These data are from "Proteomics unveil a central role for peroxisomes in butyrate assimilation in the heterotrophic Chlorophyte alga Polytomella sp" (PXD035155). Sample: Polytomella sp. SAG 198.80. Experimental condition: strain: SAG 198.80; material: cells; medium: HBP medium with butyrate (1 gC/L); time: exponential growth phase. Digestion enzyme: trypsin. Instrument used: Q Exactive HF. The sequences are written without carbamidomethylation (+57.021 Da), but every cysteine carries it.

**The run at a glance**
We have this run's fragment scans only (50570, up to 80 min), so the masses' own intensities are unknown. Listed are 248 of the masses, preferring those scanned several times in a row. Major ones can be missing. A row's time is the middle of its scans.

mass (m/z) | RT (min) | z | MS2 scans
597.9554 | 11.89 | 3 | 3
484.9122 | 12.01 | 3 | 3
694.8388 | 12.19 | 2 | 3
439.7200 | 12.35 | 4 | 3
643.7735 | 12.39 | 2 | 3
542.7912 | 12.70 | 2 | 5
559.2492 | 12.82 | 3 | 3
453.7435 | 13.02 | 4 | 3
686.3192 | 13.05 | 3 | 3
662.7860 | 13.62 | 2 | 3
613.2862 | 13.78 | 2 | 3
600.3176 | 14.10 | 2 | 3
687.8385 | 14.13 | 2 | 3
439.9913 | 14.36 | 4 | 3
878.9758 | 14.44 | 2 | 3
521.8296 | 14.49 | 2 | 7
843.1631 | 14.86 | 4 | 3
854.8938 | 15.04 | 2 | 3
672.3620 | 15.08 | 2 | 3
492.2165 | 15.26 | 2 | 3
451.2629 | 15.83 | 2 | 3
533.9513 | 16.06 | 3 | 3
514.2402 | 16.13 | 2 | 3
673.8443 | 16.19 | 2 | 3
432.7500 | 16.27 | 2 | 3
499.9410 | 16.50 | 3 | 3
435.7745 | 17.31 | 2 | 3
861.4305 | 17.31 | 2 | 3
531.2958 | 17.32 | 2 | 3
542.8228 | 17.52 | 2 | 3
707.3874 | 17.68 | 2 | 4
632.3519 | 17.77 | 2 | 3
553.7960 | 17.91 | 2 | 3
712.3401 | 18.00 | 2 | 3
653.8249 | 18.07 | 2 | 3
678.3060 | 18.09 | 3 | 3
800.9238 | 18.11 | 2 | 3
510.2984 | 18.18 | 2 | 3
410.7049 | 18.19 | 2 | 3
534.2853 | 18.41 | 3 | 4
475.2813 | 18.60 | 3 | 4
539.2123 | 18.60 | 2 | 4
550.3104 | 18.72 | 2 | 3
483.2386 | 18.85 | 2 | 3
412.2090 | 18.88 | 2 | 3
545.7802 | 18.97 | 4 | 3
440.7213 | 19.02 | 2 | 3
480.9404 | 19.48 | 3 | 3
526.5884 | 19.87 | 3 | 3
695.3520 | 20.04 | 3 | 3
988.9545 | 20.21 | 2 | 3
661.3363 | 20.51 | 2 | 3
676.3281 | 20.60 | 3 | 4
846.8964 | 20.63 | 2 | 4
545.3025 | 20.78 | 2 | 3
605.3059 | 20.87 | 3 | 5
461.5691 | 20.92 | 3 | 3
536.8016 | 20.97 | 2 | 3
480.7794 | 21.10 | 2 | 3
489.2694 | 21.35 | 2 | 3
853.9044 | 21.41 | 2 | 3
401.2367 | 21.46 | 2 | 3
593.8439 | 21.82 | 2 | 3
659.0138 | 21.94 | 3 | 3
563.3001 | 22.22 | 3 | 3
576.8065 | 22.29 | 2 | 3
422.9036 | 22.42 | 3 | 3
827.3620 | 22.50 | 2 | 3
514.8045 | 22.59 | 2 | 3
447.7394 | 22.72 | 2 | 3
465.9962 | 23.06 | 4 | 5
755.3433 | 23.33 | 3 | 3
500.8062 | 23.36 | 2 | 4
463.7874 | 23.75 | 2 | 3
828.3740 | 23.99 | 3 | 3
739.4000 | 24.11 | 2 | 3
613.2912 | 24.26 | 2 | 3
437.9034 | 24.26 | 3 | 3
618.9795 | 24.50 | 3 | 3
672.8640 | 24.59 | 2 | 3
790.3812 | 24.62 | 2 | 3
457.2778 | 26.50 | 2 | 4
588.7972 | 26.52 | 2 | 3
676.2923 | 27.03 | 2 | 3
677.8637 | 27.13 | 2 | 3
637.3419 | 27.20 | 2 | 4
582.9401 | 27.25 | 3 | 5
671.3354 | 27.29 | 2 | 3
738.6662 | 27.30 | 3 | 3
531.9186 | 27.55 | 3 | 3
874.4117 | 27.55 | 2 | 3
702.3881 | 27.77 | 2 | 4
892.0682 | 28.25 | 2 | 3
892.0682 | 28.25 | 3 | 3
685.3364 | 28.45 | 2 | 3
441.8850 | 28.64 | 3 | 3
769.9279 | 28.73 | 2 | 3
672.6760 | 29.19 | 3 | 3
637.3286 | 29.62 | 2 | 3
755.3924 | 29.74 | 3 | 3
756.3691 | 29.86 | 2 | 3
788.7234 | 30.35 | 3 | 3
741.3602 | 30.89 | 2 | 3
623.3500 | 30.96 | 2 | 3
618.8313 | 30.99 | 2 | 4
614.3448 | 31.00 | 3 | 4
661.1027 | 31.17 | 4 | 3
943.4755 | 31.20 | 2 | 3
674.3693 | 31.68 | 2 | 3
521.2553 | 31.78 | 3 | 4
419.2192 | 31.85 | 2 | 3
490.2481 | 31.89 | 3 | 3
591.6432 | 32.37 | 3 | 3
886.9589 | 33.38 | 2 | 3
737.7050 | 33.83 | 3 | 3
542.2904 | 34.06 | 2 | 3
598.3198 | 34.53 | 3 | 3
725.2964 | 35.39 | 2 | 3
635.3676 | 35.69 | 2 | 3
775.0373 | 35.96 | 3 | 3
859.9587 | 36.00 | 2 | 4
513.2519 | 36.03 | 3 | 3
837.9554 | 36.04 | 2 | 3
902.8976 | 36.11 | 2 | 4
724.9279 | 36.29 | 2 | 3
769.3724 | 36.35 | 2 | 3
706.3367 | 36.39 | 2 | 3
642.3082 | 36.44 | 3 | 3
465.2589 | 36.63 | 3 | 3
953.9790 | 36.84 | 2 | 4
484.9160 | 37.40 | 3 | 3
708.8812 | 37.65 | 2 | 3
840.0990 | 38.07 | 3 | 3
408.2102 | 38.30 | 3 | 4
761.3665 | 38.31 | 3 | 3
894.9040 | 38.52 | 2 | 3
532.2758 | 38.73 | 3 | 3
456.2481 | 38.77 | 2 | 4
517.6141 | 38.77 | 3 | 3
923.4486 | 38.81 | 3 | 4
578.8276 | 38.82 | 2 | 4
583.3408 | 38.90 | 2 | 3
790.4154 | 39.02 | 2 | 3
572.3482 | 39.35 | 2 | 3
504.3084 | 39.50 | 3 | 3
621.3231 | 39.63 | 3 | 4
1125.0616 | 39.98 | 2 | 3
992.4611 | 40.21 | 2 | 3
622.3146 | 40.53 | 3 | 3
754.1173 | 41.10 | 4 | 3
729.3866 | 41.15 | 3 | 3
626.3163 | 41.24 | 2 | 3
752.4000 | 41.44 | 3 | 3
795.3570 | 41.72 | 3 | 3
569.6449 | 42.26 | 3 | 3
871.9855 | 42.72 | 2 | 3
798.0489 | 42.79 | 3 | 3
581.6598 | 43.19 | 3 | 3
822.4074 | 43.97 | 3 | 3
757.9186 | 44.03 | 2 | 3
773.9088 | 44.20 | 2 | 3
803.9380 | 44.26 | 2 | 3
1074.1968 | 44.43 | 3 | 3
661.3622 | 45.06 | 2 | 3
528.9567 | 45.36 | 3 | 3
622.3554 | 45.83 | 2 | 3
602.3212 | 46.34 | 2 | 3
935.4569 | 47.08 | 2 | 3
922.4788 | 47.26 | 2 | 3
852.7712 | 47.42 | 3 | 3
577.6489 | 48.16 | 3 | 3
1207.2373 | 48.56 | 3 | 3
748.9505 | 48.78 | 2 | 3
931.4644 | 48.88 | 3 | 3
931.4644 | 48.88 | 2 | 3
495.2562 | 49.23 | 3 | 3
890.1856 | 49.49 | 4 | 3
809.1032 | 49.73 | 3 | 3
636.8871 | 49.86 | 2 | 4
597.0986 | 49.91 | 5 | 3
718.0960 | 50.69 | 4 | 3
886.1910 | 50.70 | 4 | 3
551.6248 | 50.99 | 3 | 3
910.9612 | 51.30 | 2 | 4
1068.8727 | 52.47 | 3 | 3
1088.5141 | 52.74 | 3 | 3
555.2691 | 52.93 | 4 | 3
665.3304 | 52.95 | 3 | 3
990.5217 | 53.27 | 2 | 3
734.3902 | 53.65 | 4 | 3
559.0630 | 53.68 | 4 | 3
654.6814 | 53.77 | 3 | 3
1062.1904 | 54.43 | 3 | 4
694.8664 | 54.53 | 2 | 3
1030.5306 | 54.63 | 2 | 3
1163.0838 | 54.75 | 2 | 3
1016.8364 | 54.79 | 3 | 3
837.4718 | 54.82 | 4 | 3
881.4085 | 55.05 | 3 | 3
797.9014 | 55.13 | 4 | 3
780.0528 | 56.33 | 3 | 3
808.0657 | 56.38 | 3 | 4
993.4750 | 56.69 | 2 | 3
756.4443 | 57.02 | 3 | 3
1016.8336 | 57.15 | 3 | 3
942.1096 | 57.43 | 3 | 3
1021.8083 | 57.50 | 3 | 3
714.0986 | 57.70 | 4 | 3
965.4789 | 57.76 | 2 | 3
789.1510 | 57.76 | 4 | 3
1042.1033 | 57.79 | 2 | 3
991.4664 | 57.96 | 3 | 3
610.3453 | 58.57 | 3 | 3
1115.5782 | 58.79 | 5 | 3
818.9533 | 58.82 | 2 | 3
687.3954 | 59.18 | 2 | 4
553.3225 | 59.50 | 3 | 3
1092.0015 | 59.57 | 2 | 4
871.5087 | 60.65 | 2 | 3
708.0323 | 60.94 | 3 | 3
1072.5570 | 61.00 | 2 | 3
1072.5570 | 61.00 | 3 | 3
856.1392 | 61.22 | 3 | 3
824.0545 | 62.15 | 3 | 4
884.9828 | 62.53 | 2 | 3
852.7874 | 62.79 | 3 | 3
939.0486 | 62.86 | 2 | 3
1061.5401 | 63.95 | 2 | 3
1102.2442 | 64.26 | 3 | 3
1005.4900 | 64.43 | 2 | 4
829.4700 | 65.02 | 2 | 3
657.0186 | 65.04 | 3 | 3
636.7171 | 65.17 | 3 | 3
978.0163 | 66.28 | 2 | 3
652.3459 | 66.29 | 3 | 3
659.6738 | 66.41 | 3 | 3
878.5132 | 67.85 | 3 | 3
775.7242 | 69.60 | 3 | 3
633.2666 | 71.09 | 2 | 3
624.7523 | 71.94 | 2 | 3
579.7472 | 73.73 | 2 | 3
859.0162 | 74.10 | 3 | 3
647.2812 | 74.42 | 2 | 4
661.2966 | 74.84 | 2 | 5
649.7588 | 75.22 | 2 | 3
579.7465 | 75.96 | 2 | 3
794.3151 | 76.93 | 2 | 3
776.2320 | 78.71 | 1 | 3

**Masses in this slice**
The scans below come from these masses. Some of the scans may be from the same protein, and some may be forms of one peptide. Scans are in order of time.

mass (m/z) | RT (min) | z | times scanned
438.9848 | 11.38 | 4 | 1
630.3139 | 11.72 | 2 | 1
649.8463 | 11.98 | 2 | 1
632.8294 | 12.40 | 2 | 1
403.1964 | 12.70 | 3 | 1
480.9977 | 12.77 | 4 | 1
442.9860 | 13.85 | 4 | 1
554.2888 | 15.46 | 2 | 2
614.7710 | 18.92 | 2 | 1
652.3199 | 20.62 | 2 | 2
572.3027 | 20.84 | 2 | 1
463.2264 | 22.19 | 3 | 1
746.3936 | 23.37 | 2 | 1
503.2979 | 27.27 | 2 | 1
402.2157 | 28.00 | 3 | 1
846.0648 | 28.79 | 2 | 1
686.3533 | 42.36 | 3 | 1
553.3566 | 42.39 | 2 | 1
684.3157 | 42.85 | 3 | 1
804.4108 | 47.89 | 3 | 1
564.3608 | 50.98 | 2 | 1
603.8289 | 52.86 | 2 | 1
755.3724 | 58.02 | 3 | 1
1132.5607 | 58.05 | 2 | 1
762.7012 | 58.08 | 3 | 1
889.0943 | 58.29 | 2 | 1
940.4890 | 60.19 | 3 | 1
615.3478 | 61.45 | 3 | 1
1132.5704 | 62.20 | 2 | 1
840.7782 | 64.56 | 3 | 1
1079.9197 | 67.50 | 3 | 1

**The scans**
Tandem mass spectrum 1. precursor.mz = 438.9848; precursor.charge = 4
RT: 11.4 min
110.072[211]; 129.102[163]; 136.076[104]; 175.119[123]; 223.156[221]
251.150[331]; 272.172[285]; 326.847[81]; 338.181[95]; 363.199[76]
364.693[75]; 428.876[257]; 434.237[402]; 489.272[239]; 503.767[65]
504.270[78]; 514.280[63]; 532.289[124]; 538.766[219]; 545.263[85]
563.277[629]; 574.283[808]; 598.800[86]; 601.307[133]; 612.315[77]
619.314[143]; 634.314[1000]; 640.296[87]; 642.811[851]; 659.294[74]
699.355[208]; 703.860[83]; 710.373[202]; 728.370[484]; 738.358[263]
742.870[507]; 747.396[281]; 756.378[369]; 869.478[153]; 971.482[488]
Peak assignments: 175.119 is y1 | 363.199 is y3 | 434.237 is y4 | 563.277 is y5 | 634.314 is y6 | 747.396 is y7 | 971.482 is y9 | 251.150 is b2 | 532.289 is b5 | 503.767 is b9++ | 545.263 is y5-H2O | 514.280 is b5-H2O | 223.156 is a2 | 338.181 is int. SHL | 110.072 is imm(H) | 504.270 is b9++ iso1
Best hit: HLPPSHLSHLAEATSR (prob. 0.99)
From: Uncharacterized protein (PPAR00522_LOCUS21450, A0A7S0VSX0, Polytomella parva)

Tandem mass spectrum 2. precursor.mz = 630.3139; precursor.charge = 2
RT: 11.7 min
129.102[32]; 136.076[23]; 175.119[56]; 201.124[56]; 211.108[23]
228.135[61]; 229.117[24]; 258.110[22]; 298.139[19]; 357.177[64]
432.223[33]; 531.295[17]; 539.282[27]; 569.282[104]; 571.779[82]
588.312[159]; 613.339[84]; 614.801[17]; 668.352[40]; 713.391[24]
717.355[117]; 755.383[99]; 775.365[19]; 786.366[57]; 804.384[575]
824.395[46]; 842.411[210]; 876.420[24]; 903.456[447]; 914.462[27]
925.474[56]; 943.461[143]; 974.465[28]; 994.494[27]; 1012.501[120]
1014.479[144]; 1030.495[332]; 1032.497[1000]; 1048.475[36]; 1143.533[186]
Peak assignments: 175.119 is y1 | 531.295 is y4 | 588.312 is y5 | 717.355 is y6 | 804.384 is y7 | 903.456 is y8 | 1032.497 is y9 | 228.135 is b2 | 357.177 is b3 | 786.366 is y7-H2O | 1014.479 is y9-H2O | 1143.533 is y10-NH3 | 571.779 is y10-H2O++ | 211.108 is b2-NH3 | 201.124 is int. EV-CO | 229.117 is int. EV | 258.110 is int. QE
Best hit: VQEVSEGNLER (prob. 0.99)
From: Uncharacterized protein (PPAR00522_LOCUS21450, A0A7S0VSX0, Polytomella parva)

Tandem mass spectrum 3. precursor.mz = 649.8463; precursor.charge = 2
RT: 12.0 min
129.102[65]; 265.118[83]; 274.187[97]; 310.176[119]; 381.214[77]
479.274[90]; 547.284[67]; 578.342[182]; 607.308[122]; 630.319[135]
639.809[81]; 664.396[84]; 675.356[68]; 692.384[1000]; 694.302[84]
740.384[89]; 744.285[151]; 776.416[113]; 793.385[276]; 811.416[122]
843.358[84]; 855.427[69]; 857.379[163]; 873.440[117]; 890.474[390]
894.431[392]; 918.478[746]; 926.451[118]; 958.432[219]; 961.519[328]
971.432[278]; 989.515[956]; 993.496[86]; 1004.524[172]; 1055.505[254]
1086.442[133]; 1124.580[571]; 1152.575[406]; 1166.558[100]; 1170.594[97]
Peak assignments: 310.176 is y2 | 381.214 is y3 | 607.308 is y5 | 479.274 is b5 | 578.342 is b6 | 692.384 is b7 | 918.478 is b9 | 989.515 is b10 | 1152.575 is b11 | 129.102 is y1-H2O | 873.440 is y8-H2O | 1124.580 is y11-H2O | 675.356 is b7-NH3 | 961.519 is a10
Best hit: RGPPAVNPEAYK (prob. 0.99)
From: STI1 domain-containing protein (PPAR00522_LOCUS22116, A0A7S0VN33, Polytomella parva)

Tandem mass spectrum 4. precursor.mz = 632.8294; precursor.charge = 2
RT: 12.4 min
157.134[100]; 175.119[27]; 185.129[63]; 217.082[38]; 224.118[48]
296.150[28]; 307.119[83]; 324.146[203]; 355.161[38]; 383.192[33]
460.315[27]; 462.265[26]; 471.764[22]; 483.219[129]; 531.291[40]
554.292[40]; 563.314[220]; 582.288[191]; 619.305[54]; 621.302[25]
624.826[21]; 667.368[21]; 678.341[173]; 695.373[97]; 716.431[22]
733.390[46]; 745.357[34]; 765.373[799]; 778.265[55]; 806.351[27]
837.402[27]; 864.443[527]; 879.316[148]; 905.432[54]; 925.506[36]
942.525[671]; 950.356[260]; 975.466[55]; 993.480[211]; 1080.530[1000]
Peak assignments: 175.119 is y1 | 462.265 is y4 | 563.314 is y5 | 678.341 is y6 | 765.373 is y7 | 383.192 is y7++ | 864.443 is y8 | 993.480 is y9 | 185.129 is b2 | 975.466 is y9-H2O | 157.134 is a2 | 217.082 is int. SE
Best hit: ALSEVSDTTVSR (prob. 0.90)
From: Alpha-glucan water dikinase phosphohistidine-like domain-containing protein (PPAR00522_LOCUS11336, A0A7S0UXT4, Polytomella parva)

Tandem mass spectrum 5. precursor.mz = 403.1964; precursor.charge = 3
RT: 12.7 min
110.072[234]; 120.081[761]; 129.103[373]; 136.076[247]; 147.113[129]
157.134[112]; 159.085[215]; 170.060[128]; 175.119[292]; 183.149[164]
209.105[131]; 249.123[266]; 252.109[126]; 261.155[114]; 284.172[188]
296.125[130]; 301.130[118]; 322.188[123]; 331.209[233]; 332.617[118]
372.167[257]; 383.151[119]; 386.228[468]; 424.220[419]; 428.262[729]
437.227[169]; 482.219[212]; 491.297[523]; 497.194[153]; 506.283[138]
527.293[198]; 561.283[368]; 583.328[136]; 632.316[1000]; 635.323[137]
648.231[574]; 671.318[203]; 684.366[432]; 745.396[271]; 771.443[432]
Peak assignments: 147.113 is y1 | 261.155 is y2 | 424.220 is y3 | 561.283 is y4 | 632.316 is y5 | 745.396 is y6 | 129.103 is y1-H2O | 249.123 is a2 | 322.188 is int. IAH | 372.167 is int. AHY | 110.072 is imm(H) | 120.081 is imm(F) | 136.076 is imm(Y)
Best hit: FEDAIAHYNK (prob. 0.99)
From: STI1 domain-containing protein (PPAR00522_LOCUS22116, A0A7S0VN33, Polytomella parva)

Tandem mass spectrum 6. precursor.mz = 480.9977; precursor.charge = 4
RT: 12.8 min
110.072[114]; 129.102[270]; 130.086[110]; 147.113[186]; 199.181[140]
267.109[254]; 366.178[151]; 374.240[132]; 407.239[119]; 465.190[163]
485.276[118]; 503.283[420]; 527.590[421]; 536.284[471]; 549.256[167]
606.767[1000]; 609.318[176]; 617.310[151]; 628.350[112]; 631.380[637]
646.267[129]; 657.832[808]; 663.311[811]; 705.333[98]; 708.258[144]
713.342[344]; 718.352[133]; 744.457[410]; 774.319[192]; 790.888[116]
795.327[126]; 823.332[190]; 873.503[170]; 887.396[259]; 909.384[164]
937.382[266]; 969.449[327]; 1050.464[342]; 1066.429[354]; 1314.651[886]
Peak assignments: 147.113 is y1 | 374.240 is y4 | 503.283 is y5 | 631.380 is y6 | 744.457 is y7 | 873.503 is y8 | 1314.651 is y12 | 657.832 is y12++ | 790.888 is y14++ | 527.590 is y14+++ | 617.310 is y17+++ | 129.102 is y1-H2O | 130.086 is y1-NH3 | 485.276 is y5-H2O | 713.342 is y13-H2O++ | 267.109 is int. HE | 366.178 is int. VHE | 407.239 is int. GLVH | 110.072 is imm(H)
Best hit: AGLVHEPDNDELKEGVAK (prob. 0.99)
From: STI1 domain-containing protein (PPAR00522_LOCUS22116, A0A7S0VN33, Polytomella parva)

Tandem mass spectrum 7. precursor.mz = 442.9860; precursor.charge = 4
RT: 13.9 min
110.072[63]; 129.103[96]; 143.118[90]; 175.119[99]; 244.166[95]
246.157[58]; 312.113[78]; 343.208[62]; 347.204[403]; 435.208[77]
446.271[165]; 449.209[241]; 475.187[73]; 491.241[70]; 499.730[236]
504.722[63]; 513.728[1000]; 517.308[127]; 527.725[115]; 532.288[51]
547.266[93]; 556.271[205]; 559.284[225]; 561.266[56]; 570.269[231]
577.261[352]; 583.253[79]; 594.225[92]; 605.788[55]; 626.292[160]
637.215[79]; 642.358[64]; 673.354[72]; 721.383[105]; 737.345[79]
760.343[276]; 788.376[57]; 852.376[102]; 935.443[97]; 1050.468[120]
Peak assignments: 175.119 is y1 | 246.157 is y2 | 347.204 is y3 | 446.271 is y4 | 517.308 is y5 | 760.343 is b7 | 449.209 is b8++ | 513.728 is b9++ | 570.269 is b10++ | 504.722 is b9-H2O++ | 561.266 is b10-H2O++ | 110.072 is imm(H)
Best hit: SATKDEQHEILAVTAR (prob. 0.99)
From: Glycerol-3-phosphate acyltransferase, chloroplastic (PPAR00522_LOCUS18372, A0A7S0YPF3, Polytomella parva)

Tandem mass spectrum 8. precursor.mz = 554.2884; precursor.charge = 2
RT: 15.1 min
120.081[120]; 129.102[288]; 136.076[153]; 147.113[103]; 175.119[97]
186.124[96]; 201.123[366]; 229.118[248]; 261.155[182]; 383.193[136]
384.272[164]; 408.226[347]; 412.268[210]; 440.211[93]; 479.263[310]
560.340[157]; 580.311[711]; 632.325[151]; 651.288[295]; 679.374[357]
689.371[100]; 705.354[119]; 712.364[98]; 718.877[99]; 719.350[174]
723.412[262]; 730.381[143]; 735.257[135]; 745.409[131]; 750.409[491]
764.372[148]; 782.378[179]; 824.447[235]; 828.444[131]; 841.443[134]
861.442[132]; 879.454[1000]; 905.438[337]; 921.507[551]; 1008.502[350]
Peak assignments: 147.113 is y1 | 261.155 is y2 | 408.226 is y3 | 479.263 is y4 | 580.311 is y5 | 679.374 is y6 | 750.409 is y7 | 879.454 is y8 | 1008.502 is y9 | 229.118 is b2 | 129.102 is y1-H2O | 861.442 is y8-H2O | 201.123 is a2 | 120.081 is imm(F)
Best hit: VEEAVTAFNK (prob. 0.99)
From: STI1 domain-containing protein (PPAR00522_LOCUS22116, A0A7S0VN33, Polytomella parva)

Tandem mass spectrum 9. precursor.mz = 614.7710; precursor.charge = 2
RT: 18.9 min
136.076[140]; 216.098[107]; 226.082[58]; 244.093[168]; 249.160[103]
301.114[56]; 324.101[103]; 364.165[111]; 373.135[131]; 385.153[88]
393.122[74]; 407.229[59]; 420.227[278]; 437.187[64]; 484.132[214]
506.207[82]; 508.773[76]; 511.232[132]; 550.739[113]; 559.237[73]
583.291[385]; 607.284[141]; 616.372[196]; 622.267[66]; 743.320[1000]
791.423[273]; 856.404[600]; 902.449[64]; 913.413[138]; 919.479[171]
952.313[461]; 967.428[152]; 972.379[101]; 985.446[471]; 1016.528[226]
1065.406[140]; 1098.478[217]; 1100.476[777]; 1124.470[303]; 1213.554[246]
Peak assignments: 420.227 is y3 | 583.291 is y4 | 743.320 is y5 | 856.404 is y6 | 985.446 is y7 | 244.093 is b2 | 373.135 is b3 | 967.428 is y7-H2O | 226.082 is b2-H2O | 952.313 is b7-NH3 | 1065.406 is b8-NH3 | 216.098 is a2 | 324.101 is int. CY | 437.187 is int. ICY | 484.132 is int. CYC | 136.076 is imm(Y)
Best hit: NEEICYCLK (prob. 0.99)
From: Alpha-glucan water dikinase phosphohistidine-like domain-containing protein (PPAR00522_LOCUS11336, A0A7S0UXT4, Polytomella parva)

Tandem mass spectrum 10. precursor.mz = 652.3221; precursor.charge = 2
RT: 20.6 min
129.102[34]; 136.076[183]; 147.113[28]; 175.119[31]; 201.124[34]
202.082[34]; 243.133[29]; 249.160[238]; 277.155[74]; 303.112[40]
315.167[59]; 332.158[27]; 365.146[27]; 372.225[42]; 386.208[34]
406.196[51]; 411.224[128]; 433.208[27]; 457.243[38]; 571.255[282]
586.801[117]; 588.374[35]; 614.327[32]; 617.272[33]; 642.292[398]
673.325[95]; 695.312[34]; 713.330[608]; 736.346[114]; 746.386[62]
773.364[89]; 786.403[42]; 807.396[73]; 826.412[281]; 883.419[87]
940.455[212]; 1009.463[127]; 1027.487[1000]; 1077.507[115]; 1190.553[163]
Peak assignments: 147.113 is y1 | 411.224 is y3 | 571.255 is y4 | 642.292 is y5 | 713.330 is y6 | 826.412 is y7 | 940.455 is y8 | 1027.487 is y9 | 1190.553 is y10 | 277.155 is b2 | 129.102 is y1-H2O | 695.312 is y6-H2O | 249.160 is a2 | 202.082 is int. SN | 303.112 is int. AAC | 315.167 is int. SNL | 365.146 is int. YSN | 136.076 is imm(Y)
Best hit: LYSNLAACYTK (prob. 0.99)
From: STI1 domain-containing protein (PPAR00522_LOCUS22116, A0A7S0VN33, Polytomella parva)

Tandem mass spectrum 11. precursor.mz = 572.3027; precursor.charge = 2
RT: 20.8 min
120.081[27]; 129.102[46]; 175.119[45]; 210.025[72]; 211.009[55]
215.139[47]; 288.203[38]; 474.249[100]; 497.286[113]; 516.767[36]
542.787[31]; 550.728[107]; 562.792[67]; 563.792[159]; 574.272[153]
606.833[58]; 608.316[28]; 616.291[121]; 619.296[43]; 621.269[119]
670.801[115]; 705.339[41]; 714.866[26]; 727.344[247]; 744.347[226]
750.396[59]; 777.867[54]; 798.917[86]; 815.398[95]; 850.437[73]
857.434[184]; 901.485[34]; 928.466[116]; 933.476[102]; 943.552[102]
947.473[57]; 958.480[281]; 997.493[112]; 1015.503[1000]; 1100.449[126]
Peak assignments: 175.119 is y1 | 616.291 is y4 | 744.347 is y5 | 857.434 is y6 | 958.480 is y7 | 1015.503 is y8 | 997.493 is y8-H2O | 563.792 is precursor-NH3++ | 215.139 is int. TL | 120.081 is imm(F)
Best hit: KGTLQYFMR (prob. 0.99)
From: STI1 domain-containing protein (PPAR00522_LOCUS22116, A0A7S0VN33, Polytomella parva)

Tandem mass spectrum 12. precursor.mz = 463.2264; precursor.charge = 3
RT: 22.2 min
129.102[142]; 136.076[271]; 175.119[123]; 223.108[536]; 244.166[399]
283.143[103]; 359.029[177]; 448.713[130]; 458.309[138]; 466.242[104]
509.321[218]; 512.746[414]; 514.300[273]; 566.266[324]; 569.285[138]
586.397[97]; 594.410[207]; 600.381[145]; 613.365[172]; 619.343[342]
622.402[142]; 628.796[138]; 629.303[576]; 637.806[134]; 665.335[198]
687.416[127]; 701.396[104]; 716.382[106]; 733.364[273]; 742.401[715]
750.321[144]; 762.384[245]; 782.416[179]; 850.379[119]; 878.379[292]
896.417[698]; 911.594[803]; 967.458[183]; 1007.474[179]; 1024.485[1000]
Peak assignments: 733.364 is y5 | 896.417 is y6 | 448.713 is y6++ | 967.458 is y7 | 1024.485 is y8 | 512.746 is y8++ | 569.285 is y9++ | 129.102 is y1-H2O | 1007.474 is y8-NH3 | 223.108 is a2 | 136.076 is imm(Y)
Best hit: SYLGAYDRWEK (prob. 0.99)
From: Glycerol-3-phosphate acyltransferase, chloroplastic (PPAR00522_LOCUS18372, A0A7S0YPF3, Polytomella parva)

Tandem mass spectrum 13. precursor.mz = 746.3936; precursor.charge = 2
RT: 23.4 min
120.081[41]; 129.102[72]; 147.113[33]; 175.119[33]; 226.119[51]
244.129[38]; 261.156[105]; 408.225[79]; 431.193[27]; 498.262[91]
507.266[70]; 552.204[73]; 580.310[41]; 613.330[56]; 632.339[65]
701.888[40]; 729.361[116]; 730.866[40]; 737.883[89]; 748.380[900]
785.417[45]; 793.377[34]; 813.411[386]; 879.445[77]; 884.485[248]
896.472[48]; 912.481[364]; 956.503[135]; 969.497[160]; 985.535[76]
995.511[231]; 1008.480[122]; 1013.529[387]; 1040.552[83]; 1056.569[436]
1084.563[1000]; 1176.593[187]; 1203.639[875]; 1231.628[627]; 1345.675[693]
Relative to scan 8, this peptide measures about 384.21 Da heavier. Recurring here: scan 8's y1, y2, y3 and y5. Moved by the same mass: scan 8's b2 to 613.330 (b5 here).
Peak assignments: 147.113 is y1 | 261.156 is y2 | 408.225 is y3 | 580.310 is y5 | 632.339 is y11++ | 613.330 is b5 | 813.411 is b7 | 912.481 is b8 | 1013.529 is b9 | 507.266 is b9++ | 1084.563 is b10 | 1231.628 is b11 | 1345.675 is b12 | 129.102 is y1-H2O | 244.129 is y2-NH3 | 995.511 is b9-H2O | 498.262 is b9-H2O++ | 785.417 is a7 | 884.485 is a8 | 985.535 is a9 | 1056.569 is a10 | 1203.639 is a11 | 737.883 is precursor-NH3++ | 120.081 is imm(F)
Best hit: LDRVEEAVTAFNK (prob. 0.99)
From: STI1 domain-containing protein (PPAR00522_LOCUS22116, A0A7S0VN33, Polytomella parva)

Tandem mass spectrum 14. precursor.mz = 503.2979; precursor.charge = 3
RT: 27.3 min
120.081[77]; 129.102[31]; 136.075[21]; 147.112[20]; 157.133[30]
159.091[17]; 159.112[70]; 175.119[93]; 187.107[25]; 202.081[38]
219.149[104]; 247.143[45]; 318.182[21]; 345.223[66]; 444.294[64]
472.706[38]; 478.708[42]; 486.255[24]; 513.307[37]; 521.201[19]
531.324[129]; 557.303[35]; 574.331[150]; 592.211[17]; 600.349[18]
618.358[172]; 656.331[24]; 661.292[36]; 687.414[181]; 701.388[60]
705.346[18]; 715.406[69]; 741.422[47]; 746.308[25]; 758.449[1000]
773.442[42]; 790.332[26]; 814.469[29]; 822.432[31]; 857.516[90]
Peak assignments: nothing assigned
Best hit: no peptide assigned

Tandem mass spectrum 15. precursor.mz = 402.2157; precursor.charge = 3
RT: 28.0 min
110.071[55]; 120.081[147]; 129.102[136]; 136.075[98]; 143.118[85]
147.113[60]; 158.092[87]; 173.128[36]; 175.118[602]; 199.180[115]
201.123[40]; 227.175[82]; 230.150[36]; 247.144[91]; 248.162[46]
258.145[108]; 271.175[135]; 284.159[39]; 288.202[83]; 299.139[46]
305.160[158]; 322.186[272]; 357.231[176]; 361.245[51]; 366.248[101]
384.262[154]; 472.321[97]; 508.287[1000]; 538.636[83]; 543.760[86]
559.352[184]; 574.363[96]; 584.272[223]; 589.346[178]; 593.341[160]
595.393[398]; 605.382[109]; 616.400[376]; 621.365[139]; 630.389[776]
Peak assignments: 175.118 is y1 | 322.186 is y2 | 508.287 is y4 | 621.365 is y5 | 258.145 is b2 | 584.272 is b4 | 158.092 is y1-NH3 | 305.160 is y2-NH3 | 230.150 is a2 | 173.128 is int. LS-CO | 201.123 is int. LS | 247.144 is int. VF | 120.081 is imm(F) | 136.075 is imm(Y)
Best hit: KEYYLSVFR (prob. 0.99)
From: Uncharacterized protein (PPAR00522_LOCUS5216, A0A7S0YA51, Polytomella parva)

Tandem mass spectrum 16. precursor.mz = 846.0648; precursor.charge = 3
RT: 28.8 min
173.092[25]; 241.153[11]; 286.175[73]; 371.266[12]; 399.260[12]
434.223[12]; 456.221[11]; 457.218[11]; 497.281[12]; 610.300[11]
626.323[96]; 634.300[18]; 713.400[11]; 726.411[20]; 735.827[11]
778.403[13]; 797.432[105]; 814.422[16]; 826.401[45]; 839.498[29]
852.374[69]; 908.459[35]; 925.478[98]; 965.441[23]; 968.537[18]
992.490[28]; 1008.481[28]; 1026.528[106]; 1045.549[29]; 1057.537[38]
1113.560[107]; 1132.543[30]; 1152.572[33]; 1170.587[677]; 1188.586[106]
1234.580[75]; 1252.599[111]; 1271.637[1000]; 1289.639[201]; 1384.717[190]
Peak assignments: 434.223 is y4 | 634.300 is y6 | 852.374 is y8 | 726.411 is b8 | 839.498 is b9 | 968.537 is b10 | 173.092 is y3-H2O++
Best hit: SKPAAATVIEEEGDGDISMAEAESK picked at isotope +1 (prob. 0.90)
From: STI1 domain-containing protein (PPAR00522_LOCUS22116, A0A7S0VN33, Polytomella parva)

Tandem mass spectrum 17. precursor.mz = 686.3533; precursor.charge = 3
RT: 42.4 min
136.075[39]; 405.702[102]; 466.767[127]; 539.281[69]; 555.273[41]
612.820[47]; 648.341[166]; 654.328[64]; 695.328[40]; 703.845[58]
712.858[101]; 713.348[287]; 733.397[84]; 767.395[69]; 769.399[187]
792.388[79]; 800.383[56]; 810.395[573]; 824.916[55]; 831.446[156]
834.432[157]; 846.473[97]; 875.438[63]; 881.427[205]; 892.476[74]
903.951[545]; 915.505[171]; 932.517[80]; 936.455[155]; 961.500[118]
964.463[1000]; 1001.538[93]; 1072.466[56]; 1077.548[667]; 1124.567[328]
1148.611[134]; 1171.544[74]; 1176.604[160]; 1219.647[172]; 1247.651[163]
Peak assignments: 555.273 is y5 | 713.348 is y7 | 810.395 is y8 | 405.702 is y8++ | 881.427 is y9 | 964.463 is b7 | 1077.548 is b8 | 539.281 is b8++ | 1176.604 is b9 | 1247.651 is b10 | 695.328 is y7-H2O | 792.388 is y8-H2O | 824.916 is b14-NH3++ | 136.075 is imm(Y)
Best hit: YFVRPWDLVAPGTYSGTK (prob. 0.90)
From: Glycerol-3-phosphate acyltransferase, chloroplastic (PPAR00522_LOCUS18372, A0A7S0YPF3, Polytomella parva)

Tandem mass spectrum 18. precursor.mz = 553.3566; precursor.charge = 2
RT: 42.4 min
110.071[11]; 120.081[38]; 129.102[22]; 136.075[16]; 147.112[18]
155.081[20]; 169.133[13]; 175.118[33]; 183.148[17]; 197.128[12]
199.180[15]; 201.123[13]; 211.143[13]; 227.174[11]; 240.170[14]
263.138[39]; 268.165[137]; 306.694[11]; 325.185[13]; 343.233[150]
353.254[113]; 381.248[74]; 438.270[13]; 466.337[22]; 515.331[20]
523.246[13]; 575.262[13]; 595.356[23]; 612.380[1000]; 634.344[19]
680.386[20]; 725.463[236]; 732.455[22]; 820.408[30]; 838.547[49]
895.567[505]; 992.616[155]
Peak assignments: 175.118 is y1 | 515.331 is y5 | 612.380 is y6 | 306.694 is y6++ | 725.463 is y7 | 838.547 is y8 | 895.567 is y9 | 992.616 is y10 | 211.143 is b2 | 268.165 is b3 | 381.248 is b4 | 595.356 is y6-NH3 | 183.148 is a2 | 240.170 is a3 | 353.254 is a4 | 155.081 is int. PG | 199.180 is int. LI-CO | 227.174 is int. LI | 325.185 is int. PAGV | 438.270 is int. PAGVL
Best hit: LPGLIPAGVLR (prob. 0.99)
From: Guanine nucleotide-binding protein subunit beta-like protein (PPAR00522_LOCUS10094, A0A7S0YD85, Polytomella parva)

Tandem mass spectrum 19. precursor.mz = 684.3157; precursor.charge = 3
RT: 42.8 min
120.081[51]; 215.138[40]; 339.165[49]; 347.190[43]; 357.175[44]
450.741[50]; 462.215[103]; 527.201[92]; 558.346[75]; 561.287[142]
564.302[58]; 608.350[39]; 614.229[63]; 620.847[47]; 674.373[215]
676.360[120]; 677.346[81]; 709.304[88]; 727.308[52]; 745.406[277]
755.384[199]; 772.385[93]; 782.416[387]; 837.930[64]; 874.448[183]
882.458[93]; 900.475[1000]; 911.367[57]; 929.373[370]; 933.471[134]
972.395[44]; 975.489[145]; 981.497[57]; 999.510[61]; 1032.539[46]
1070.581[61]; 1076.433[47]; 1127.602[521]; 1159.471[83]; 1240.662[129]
Peak assignments: 347.190 is y3 | 462.215 is y4 | 561.287 is y5 | 674.373 is y6 | 745.406 is y7 | 874.448 is y8 | 975.489 is y9 | 527.201 is b5 | 614.229 is b6 | 727.308 is b7 | 929.373 is b9 | 1076.433 is b10 | 709.304 is b7-H2O | 911.367 is b9-H2O | 1159.471 is b11-H2O | 120.081 is imm(F)
Best hit: SACHASLSDFTEALVDAEK (prob. 0.99)
From: STI1 domain-containing protein (PPAR00522_LOCUS22116, A0A7S0VN33, Polytomella parva)

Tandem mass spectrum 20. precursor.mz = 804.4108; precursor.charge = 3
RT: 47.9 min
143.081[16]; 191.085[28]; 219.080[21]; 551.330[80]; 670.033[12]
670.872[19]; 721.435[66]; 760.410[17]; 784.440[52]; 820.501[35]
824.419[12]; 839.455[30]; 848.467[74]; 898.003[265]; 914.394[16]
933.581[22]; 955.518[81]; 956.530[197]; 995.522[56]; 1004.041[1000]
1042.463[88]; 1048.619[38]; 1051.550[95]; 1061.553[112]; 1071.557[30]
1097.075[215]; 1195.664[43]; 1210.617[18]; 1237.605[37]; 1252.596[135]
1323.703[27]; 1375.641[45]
Peak assignments: 760.410 is y6 | 956.530 is y8 | 1071.557 is y9 | 670.872 is y11++ | 784.440 is y13++ | 848.467 is y14++ | 898.003 is y15++ | 955.518 is y16++ | 1004.041 is y17++ | 1061.553 is y18++ | 1097.075 is y19++ | 219.080 is b2 | 1323.703 is y11-NH3 | 839.455 is y14-H2O++ | 995.522 is y17-NH3++ | 191.085 is a2
Best hit: SMADPDVQNILRDPVMQNVLR (prob. 0.99)
From: STI1 domain-containing protein (PPAR00522_LOCUS22116, A0A7S0VN33, Polytomella parva)

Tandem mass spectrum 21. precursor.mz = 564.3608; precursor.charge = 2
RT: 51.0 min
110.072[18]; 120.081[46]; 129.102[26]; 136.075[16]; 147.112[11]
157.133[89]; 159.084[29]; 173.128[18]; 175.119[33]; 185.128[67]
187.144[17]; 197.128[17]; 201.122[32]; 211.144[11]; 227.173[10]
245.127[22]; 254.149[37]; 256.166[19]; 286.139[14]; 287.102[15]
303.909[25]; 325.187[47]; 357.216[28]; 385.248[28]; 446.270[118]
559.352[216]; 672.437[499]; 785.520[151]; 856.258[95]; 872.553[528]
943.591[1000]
Peak assignments: 175.119 is y1 | 446.270 is y4 | 559.352 is y5 | 672.437 is y6 | 785.520 is y7 | 872.553 is y8 | 943.591 is y9 | 185.128 is b2 | 256.166 is b3 | 325.187 is b4-H2O | 157.133 is a2 | 173.128 is int. SI-CO | 201.122 is int. SI | 227.173 is int. IL
Best hit: AIASILLAISR (prob. 0.99)
From: Uncharacterized protein (PPAR00522_LOCUS21450, A0A7S0VSX0, Polytomella parva)

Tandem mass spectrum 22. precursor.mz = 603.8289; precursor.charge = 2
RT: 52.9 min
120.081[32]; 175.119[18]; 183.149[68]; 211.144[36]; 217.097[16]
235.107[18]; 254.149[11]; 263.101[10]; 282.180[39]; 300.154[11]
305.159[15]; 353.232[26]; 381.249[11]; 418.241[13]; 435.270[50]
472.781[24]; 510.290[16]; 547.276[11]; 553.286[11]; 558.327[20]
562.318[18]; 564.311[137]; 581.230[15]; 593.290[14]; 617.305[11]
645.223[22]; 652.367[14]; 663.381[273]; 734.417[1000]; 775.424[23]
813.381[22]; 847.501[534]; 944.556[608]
Peak assignments: 175.119 is y1 | 435.270 is y3 | 564.311 is y4 | 663.381 is y5 | 734.417 is y6 | 847.501 is y7 | 944.556 is y8 | 472.781 is y8++ | 263.101 is b2 | 305.159 is y2-NH3 | 418.241 is y3-NH3 | 235.107 is a2 | 183.149 is int. PL-CO | 211.144 is int. PL | 282.180 is int. PLA | 300.154 is int. AVE | 381.249 is int. PLAV | 510.290 is int. PLAVE | 120.081 is imm(F)
Best hit: FDPLAVELFR (prob. 0.99)
From: Glycerol-3-phosphate acyltransferase, chloroplastic (PPAR00522_LOCUS18372, A0A7S0YPF3, Polytomella parva)

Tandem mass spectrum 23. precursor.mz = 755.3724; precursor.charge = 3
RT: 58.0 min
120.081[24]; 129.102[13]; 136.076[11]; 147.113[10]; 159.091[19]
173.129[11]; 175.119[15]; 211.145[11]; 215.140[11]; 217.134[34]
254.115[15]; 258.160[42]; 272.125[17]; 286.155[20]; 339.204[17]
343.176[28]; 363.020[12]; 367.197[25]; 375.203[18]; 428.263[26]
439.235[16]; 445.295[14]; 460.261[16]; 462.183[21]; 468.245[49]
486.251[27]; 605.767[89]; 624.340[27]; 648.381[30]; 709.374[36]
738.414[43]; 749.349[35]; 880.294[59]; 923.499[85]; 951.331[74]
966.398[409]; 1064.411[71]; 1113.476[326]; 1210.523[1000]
Peak assignments: 147.113 is y1 | 749.349 is y6 | 966.398 is y8 | 1113.476 is y9 | 1210.523 is y10 | 605.767 is y10++ | 286.155 is b2 | 343.176 is b3 | 129.102 is y1-H2O | 709.374 is b7-H2O | 923.499 is b9-H2O | 258.160 is a2 | 211.145 is int. LP | 215.140 is int. IT | 254.115 is int. PSS-H2O | 272.125 is int. PSS | 462.183 is int. PFGC | 120.081 is imm(F) | 159.091 is imm(W)
Best hit: WVGLPSSITLPFGCCEEALK (prob. 0.90)
From: Alpha-glucan water dikinase phosphohistidine-like domain-containing protein (PPAR00522_LOCUS11336, A0A7S0UXT4, Polytomella parva)

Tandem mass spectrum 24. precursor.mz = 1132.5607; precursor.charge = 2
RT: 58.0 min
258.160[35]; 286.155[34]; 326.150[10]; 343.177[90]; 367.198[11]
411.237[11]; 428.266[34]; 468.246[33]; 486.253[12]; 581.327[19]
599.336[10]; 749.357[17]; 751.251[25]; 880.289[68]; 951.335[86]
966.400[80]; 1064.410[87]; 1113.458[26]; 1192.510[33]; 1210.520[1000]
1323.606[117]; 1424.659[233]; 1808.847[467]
Same neutral mass as scan 23, in a different charge state and at about the same time. The peaks in common include scan 23's b2, b3, y6, y8, y9 and y10.
Peak assignments: 749.357 is y6 | 966.400 is y8 | 1113.458 is y9 | 1210.520 is y10 | 1323.606 is y11 | 1424.659 is y12 | 1808.847 is y16 | 286.155 is b2 | 343.177 is b3 | 1192.510 is y10-H2O | 258.160 is a2 | 486.253 is int. PSSIT | 599.336 is int. PSSITL | 751.251 is int. PFGCCE
Best hit: WVGLPSSITLPFGCCEEALK (prob. 0.90)
From: Alpha-glucan water dikinase phosphohistidine-like domain-containing protein (PPAR00522_LOCUS11336, A0A7S0UXT4, Polytomella parva)

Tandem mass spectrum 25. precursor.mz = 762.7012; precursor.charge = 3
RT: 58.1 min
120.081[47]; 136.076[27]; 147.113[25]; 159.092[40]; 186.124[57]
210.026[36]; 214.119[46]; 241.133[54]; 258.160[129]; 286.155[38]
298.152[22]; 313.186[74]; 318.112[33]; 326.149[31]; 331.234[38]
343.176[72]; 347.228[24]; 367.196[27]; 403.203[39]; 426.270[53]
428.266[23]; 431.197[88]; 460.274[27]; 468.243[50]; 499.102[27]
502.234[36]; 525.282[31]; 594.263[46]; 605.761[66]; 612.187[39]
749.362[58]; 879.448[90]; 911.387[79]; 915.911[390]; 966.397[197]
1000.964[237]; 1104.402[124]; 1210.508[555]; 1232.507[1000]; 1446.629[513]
Peak assignments: nothing assigned
Best hit: unassigned

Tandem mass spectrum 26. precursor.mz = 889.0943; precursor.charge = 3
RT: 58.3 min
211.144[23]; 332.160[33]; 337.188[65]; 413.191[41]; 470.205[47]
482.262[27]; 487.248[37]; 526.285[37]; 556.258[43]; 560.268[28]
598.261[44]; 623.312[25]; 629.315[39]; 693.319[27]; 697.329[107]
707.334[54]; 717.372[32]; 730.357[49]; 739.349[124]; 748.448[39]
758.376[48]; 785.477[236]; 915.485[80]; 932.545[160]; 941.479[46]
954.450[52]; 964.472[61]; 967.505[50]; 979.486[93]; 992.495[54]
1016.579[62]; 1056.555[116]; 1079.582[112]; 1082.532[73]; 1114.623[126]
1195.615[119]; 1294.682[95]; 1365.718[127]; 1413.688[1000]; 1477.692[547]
Peak assignments: 556.258 is y4 | 693.319 is y5 | 1477.692 is y12 | 739.349 is y12++ | 954.450 is y16++ | 482.262 is b5 | 758.376 is b7 | 629.315 is y5-CH4SO | 1056.555 is y9-CH4SO | 1413.688 is y12-CH4SO | 730.357 is y12-H2O++ | 1082.532 is b20-NH3++ | 332.160 is int. PFS
Best hit: VGDPLFEPFSVPEMINVTHAYM[Oxidation]R (prob. 0.60); else anything else (prob. 0.40)
From: Uncharacterized protein (PPAR00522_LOCUS21450, A0A7S0VSX0, Polytomella parva), if the peptide is right

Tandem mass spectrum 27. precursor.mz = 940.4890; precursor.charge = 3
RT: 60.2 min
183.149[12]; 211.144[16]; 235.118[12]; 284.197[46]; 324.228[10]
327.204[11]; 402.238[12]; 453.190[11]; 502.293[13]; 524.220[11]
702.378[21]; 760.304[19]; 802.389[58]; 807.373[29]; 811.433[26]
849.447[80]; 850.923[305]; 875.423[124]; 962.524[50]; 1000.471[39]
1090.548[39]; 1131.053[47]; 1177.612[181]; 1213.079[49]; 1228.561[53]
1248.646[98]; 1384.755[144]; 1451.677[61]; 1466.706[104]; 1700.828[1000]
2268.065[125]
Peak assignments: 502.293 is y4 | 702.378 is y6 | 849.447 is y7 | 962.524 is y8 | 1177.612 is y10 | 1248.646 is y11 | 1466.706 is y12 | 802.389 is y13++ | 1700.828 is y14 | 850.923 is y14++ | 284.197 is b3 | 235.118 is int. PH | 524.220 is int. PHW[Dioxidation]A
Best hit: IGLLYGQAFGVPHW[Dioxidation]ASQLFAEEVVR (prob. 0.40); else anything else (prob. 0.60)
From: Alpha-glucan water dikinase phosphohistidine-like domain-containing protein (PPAR00522_LOCUS11336, A0A7S0UXT4, Polytomella parva), if the peptide is right

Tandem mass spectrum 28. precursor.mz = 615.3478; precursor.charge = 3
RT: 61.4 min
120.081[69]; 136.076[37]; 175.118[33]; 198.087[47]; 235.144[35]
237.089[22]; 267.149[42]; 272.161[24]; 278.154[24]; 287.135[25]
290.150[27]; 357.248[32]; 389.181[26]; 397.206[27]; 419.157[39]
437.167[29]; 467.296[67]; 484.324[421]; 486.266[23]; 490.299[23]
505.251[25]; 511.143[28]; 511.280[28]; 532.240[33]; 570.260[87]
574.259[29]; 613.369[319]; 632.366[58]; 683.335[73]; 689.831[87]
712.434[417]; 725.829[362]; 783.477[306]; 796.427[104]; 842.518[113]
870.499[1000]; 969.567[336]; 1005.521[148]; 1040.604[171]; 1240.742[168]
Peak assignments: 175.118 is y1 | 484.324 is y4 | 613.369 is y5 | 712.434 is y6 | 783.477 is y7 | 870.499 is y8 | 969.567 is y9 | 1040.604 is y10 | 1240.742 is y12 | 287.135 is b4 | 467.296 is y4-NH3 | 198.087 is b3-H2O | 272.161 is int. SLA | 290.150 is int. AAF | 397.206 is int. AVEP | 120.081 is imm(F)
Best hit: GSAAFAVSLAVSAVEPVLR (prob. 0.99)
From: Alpha-glucan water dikinase phosphohistidine-like domain-containing protein (PPAR00522_LOCUS11336, A0A7S0UXT4, Polytomella parva)

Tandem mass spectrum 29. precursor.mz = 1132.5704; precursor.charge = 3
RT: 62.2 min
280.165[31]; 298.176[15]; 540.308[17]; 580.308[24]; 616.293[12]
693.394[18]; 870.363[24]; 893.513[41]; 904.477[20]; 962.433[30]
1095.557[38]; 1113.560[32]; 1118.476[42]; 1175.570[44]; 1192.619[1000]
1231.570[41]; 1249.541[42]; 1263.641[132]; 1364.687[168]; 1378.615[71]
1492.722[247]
Peak assignments: nothing assigned
Best hit: unidentified

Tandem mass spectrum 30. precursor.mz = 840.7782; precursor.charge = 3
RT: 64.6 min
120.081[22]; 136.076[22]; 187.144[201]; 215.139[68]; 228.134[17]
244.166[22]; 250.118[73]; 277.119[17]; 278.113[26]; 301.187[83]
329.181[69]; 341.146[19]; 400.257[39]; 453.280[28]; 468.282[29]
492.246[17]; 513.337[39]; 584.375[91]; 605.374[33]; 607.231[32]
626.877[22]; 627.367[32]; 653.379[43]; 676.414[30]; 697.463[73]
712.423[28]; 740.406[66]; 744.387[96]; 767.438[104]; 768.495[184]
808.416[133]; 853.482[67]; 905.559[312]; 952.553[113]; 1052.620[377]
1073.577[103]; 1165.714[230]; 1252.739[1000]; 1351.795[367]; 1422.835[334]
Peak assignments: 244.166 is y2 | 301.187 is y3 | 400.257 is y4 | 513.337 is y5 | 584.375 is y6 | 697.463 is y7 | 768.495 is y8 | 905.559 is y9 | 453.280 is y9++ | 1052.620 is y10 | 1165.714 is y11 | 1252.739 is y12 | 626.877 is y12++ | 1351.795 is y13 | 676.414 is y13++ | 1422.835 is y14 | 215.139 is b2 | 329.181 is b3 | 492.246 is b4 | 767.438 is y15-NH3++ | 187.144 is a2 | 228.134 is int. IN | 250.118 is int. NY-CO | 277.119 is int. FE | 278.113 is int. NY | 120.081 is imm(F) | 136.076 is imm(Y)
Best hit: TINYSDFEQAVSLFHALAIVGPK (prob. 0.99)
From: Uncharacterized protein (PPAR00522_LOCUS21450, A0A7S0VSX0, Polytomella parva)

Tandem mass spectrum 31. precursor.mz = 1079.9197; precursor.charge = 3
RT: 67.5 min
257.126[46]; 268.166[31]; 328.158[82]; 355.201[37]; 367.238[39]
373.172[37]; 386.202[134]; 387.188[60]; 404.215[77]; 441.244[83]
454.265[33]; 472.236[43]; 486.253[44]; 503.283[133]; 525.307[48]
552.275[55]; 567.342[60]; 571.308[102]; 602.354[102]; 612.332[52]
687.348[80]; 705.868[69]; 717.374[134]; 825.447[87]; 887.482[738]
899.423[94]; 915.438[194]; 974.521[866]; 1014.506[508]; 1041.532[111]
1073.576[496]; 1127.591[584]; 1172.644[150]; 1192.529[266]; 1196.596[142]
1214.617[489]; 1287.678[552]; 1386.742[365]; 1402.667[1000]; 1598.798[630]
Peak assignments: 404.215 is y3 | 503.283 is y4 | 602.354 is y5 | 717.374 is y6 | 887.482 is y8 | 974.521 is y9 | 1073.576 is y10 | 1172.644 is y11 | 1287.678 is y12 | 1386.742 is y13 | 257.126 is b3 | 328.158 is b4 | 441.244 is b5 | 915.438 is b9 | 1014.506 is b10 | 1127.591 is b11 | 1214.617 is b12 | 386.202 is y3-H2O | 387.188 is y3-NH3 | 486.253 is y4-NH3 | 552.275 is b7-NH3 | 1196.596 is b12-H2O | 268.166 is int. PVA | 355.201 is int. SPVA | 373.172 is int. SGLD | 525.307 is int. PVAVTG
Best hit: NAAALGAW[Dioxidation]QVISPVAVTGIVDVVSGLDVVQEK (prob. 0.85); else anything else (prob. 0.15)
From: Alpha-glucan water dikinase phosphohistidine-like domain-containing protein (PPAR00522_LOCUS11336, A0A7S0UXT4, Polytomella parva)

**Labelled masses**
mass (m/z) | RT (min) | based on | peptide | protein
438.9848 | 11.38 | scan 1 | HLPPSHLSHLAEATSR | Uncharacterized protein (A0A7S0VSX0)
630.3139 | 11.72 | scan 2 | VQEVSEGNLER | Uncharacterized protein (A0A7S0VSX0)
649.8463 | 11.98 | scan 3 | RGPPAVNPEAYK | STI1 domain-containing protein (A0A7S0VN33)
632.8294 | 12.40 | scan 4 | ALSEVSDTTVSR | Alpha-glucan water dikinase phosphohistidine-like domain-containing protein (A0A7S0UXT4)
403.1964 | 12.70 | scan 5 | FEDAIAHYNK | STI1 domain-containing protein (A0A7S0VN33)
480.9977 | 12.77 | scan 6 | AGLVHEPDNDELKEGVAK | STI1 domain-containing protein (A0A7S0VN33)
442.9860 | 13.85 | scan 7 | SATKDEQHEILAVTAR | Glycerol-3-phosphate acyltransferase, chloroplastic (A0A7S0YPF3)
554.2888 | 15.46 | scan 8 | VEEAVTAFNK | STI1 domain-containing protein (A0A7S0VN33)
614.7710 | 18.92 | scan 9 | NEEICYCLK | Alpha-glucan water dikinase phosphohistidine-like domain-containing protein (A0A7S0UXT4)
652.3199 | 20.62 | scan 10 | LYSNLAACYTK | STI1 domain-containing protein (A0A7S0VN33)
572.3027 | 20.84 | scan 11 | KGTLQYFMR | STI1 domain-containing protein (A0A7S0VN33)
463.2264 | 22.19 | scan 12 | SYLGAYDRWEK | Glycerol-3-phosphate acyltransferase, chloroplastic (A0A7S0YPF3)
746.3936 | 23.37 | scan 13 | LDRVEEAVTAFNK | STI1 domain-containing protein (A0A7S0VN33)
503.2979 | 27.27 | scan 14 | unlabelled | -
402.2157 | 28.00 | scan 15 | KEYYLSVFR | Uncharacterized protein (A0A7S0YA51)
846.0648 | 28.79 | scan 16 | SKPAAATVIEEEGDGDISMAEAESK picked at isotope +1 | STI1 domain-containing protein (A0A7S0VN33)
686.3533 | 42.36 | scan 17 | YFVRPWDLVAPGTYSGTK | Glycerol-3-phosphate acyltransferase, chloroplastic (A0A7S0YPF3)
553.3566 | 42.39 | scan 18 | LPGLIPAGVLR | Guanine nucleotide-binding protein subunit beta-like protein (A0A7S0YD85)
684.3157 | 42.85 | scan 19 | SACHASLSDFTEALVDAEK | STI1 domain-containing protein (A0A7S0VN33)
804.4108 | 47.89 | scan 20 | SMADPDVQNILRDPVMQNVLR | STI1 domain-containing protein (A0A7S0VN33)
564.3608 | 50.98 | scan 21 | AIASILLAISR | Uncharacterized protein (A0A7S0VSX0)
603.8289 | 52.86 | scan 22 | FDPLAVELFR | Glycerol-3-phosphate acyltransferase, chloroplastic (A0A7S0YPF3)
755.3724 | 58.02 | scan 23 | WVGLPSSITLPFGCCEEALK | Alpha-glucan water dikinase phosphohistidine-like domain-containing protein (A0A7S0UXT4)
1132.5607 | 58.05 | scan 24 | WVGLPSSITLPFGCCEEALK | Alpha-glucan water dikinase phosphohistidine-like domain-containing protein (A0A7S0UXT4)
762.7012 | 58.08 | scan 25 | unlabelled | -
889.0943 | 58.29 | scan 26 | VGDPLFEPFSVPEMINVTHAYM[Oxidation]R (uncertain) | Uncharacterized protein (A0A7S0VSX0), if the peptide is right
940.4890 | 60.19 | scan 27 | IGLLYGQAFGVPHW[Dioxidation]ASQLFAEEVVR (only a guess) | Alpha-glucan water dikinase phosphohistidine-like domain-containing protein (A0A7S0UXT4), if the peptide is right
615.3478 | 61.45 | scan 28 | GSAAFAVSLAVSAVEPVLR | Alpha-glucan water dikinase phosphohistidine-like domain-containing protein (A0A7S0UXT4)
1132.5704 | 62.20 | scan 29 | unlabelled | -
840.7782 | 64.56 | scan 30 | TINYSDFEQAVSLFHALAIVGPK | Uncharacterized protein (A0A7S0VSX0)
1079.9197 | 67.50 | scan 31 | NAAALGAW[Dioxidation]QVISPVAVTGIVDVVSGLDVVQEK | Alpha-glucan water dikinase phosphohistidine-like domain-containing protein (A0A7S0UXT4)

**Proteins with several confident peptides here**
- Scans 1, 2, 21 and 30: 4 peptides of Uncharacterized protein (PPAR00522_LOCUS21450, A0A7S0VSX0, Polytomella parva). These scans cover residues 139-161, 212-222, 252-267 and 365-375 of its 418 residues. Scan 26 may belong here too.
- Scans 3, 5, 6, 8, 10, 11, 13, 16, 19 and 20: 10 peptides of STI1 domain-containing protein (PPAR00522_LOCUS22116, A0A7S0VN33, Polytomella parva). These scans cover residues 43-61, 212-236, 283-292, 355-367, 431-453, 481-489, 500-517 and 542-562 of its 596 residues.
- Scans 4, 9, 23, 24, 28 and 31: 5 peptides of Alpha-glucan water dikinase phosphohistidine-like domain-containing protein (PPAR00522_LOCUS11336, A0A7S0UXT4, Polytomella parva). These scans cover residues 31-39, 72-83, 112-162 and 332-351 of its 396 residues. Scan 27 may belong here too.
- Scans 7, 12, 17 and 22: 4 peptides of Glycerol-3-phosphate acyltransferase, chloroplastic (PPAR00522_LOCUS18372, A0A7S0YPF3, Polytomella parva). These scans cover residues 163-173, 300-309, 373-388 and 411-428 of its 428 residues.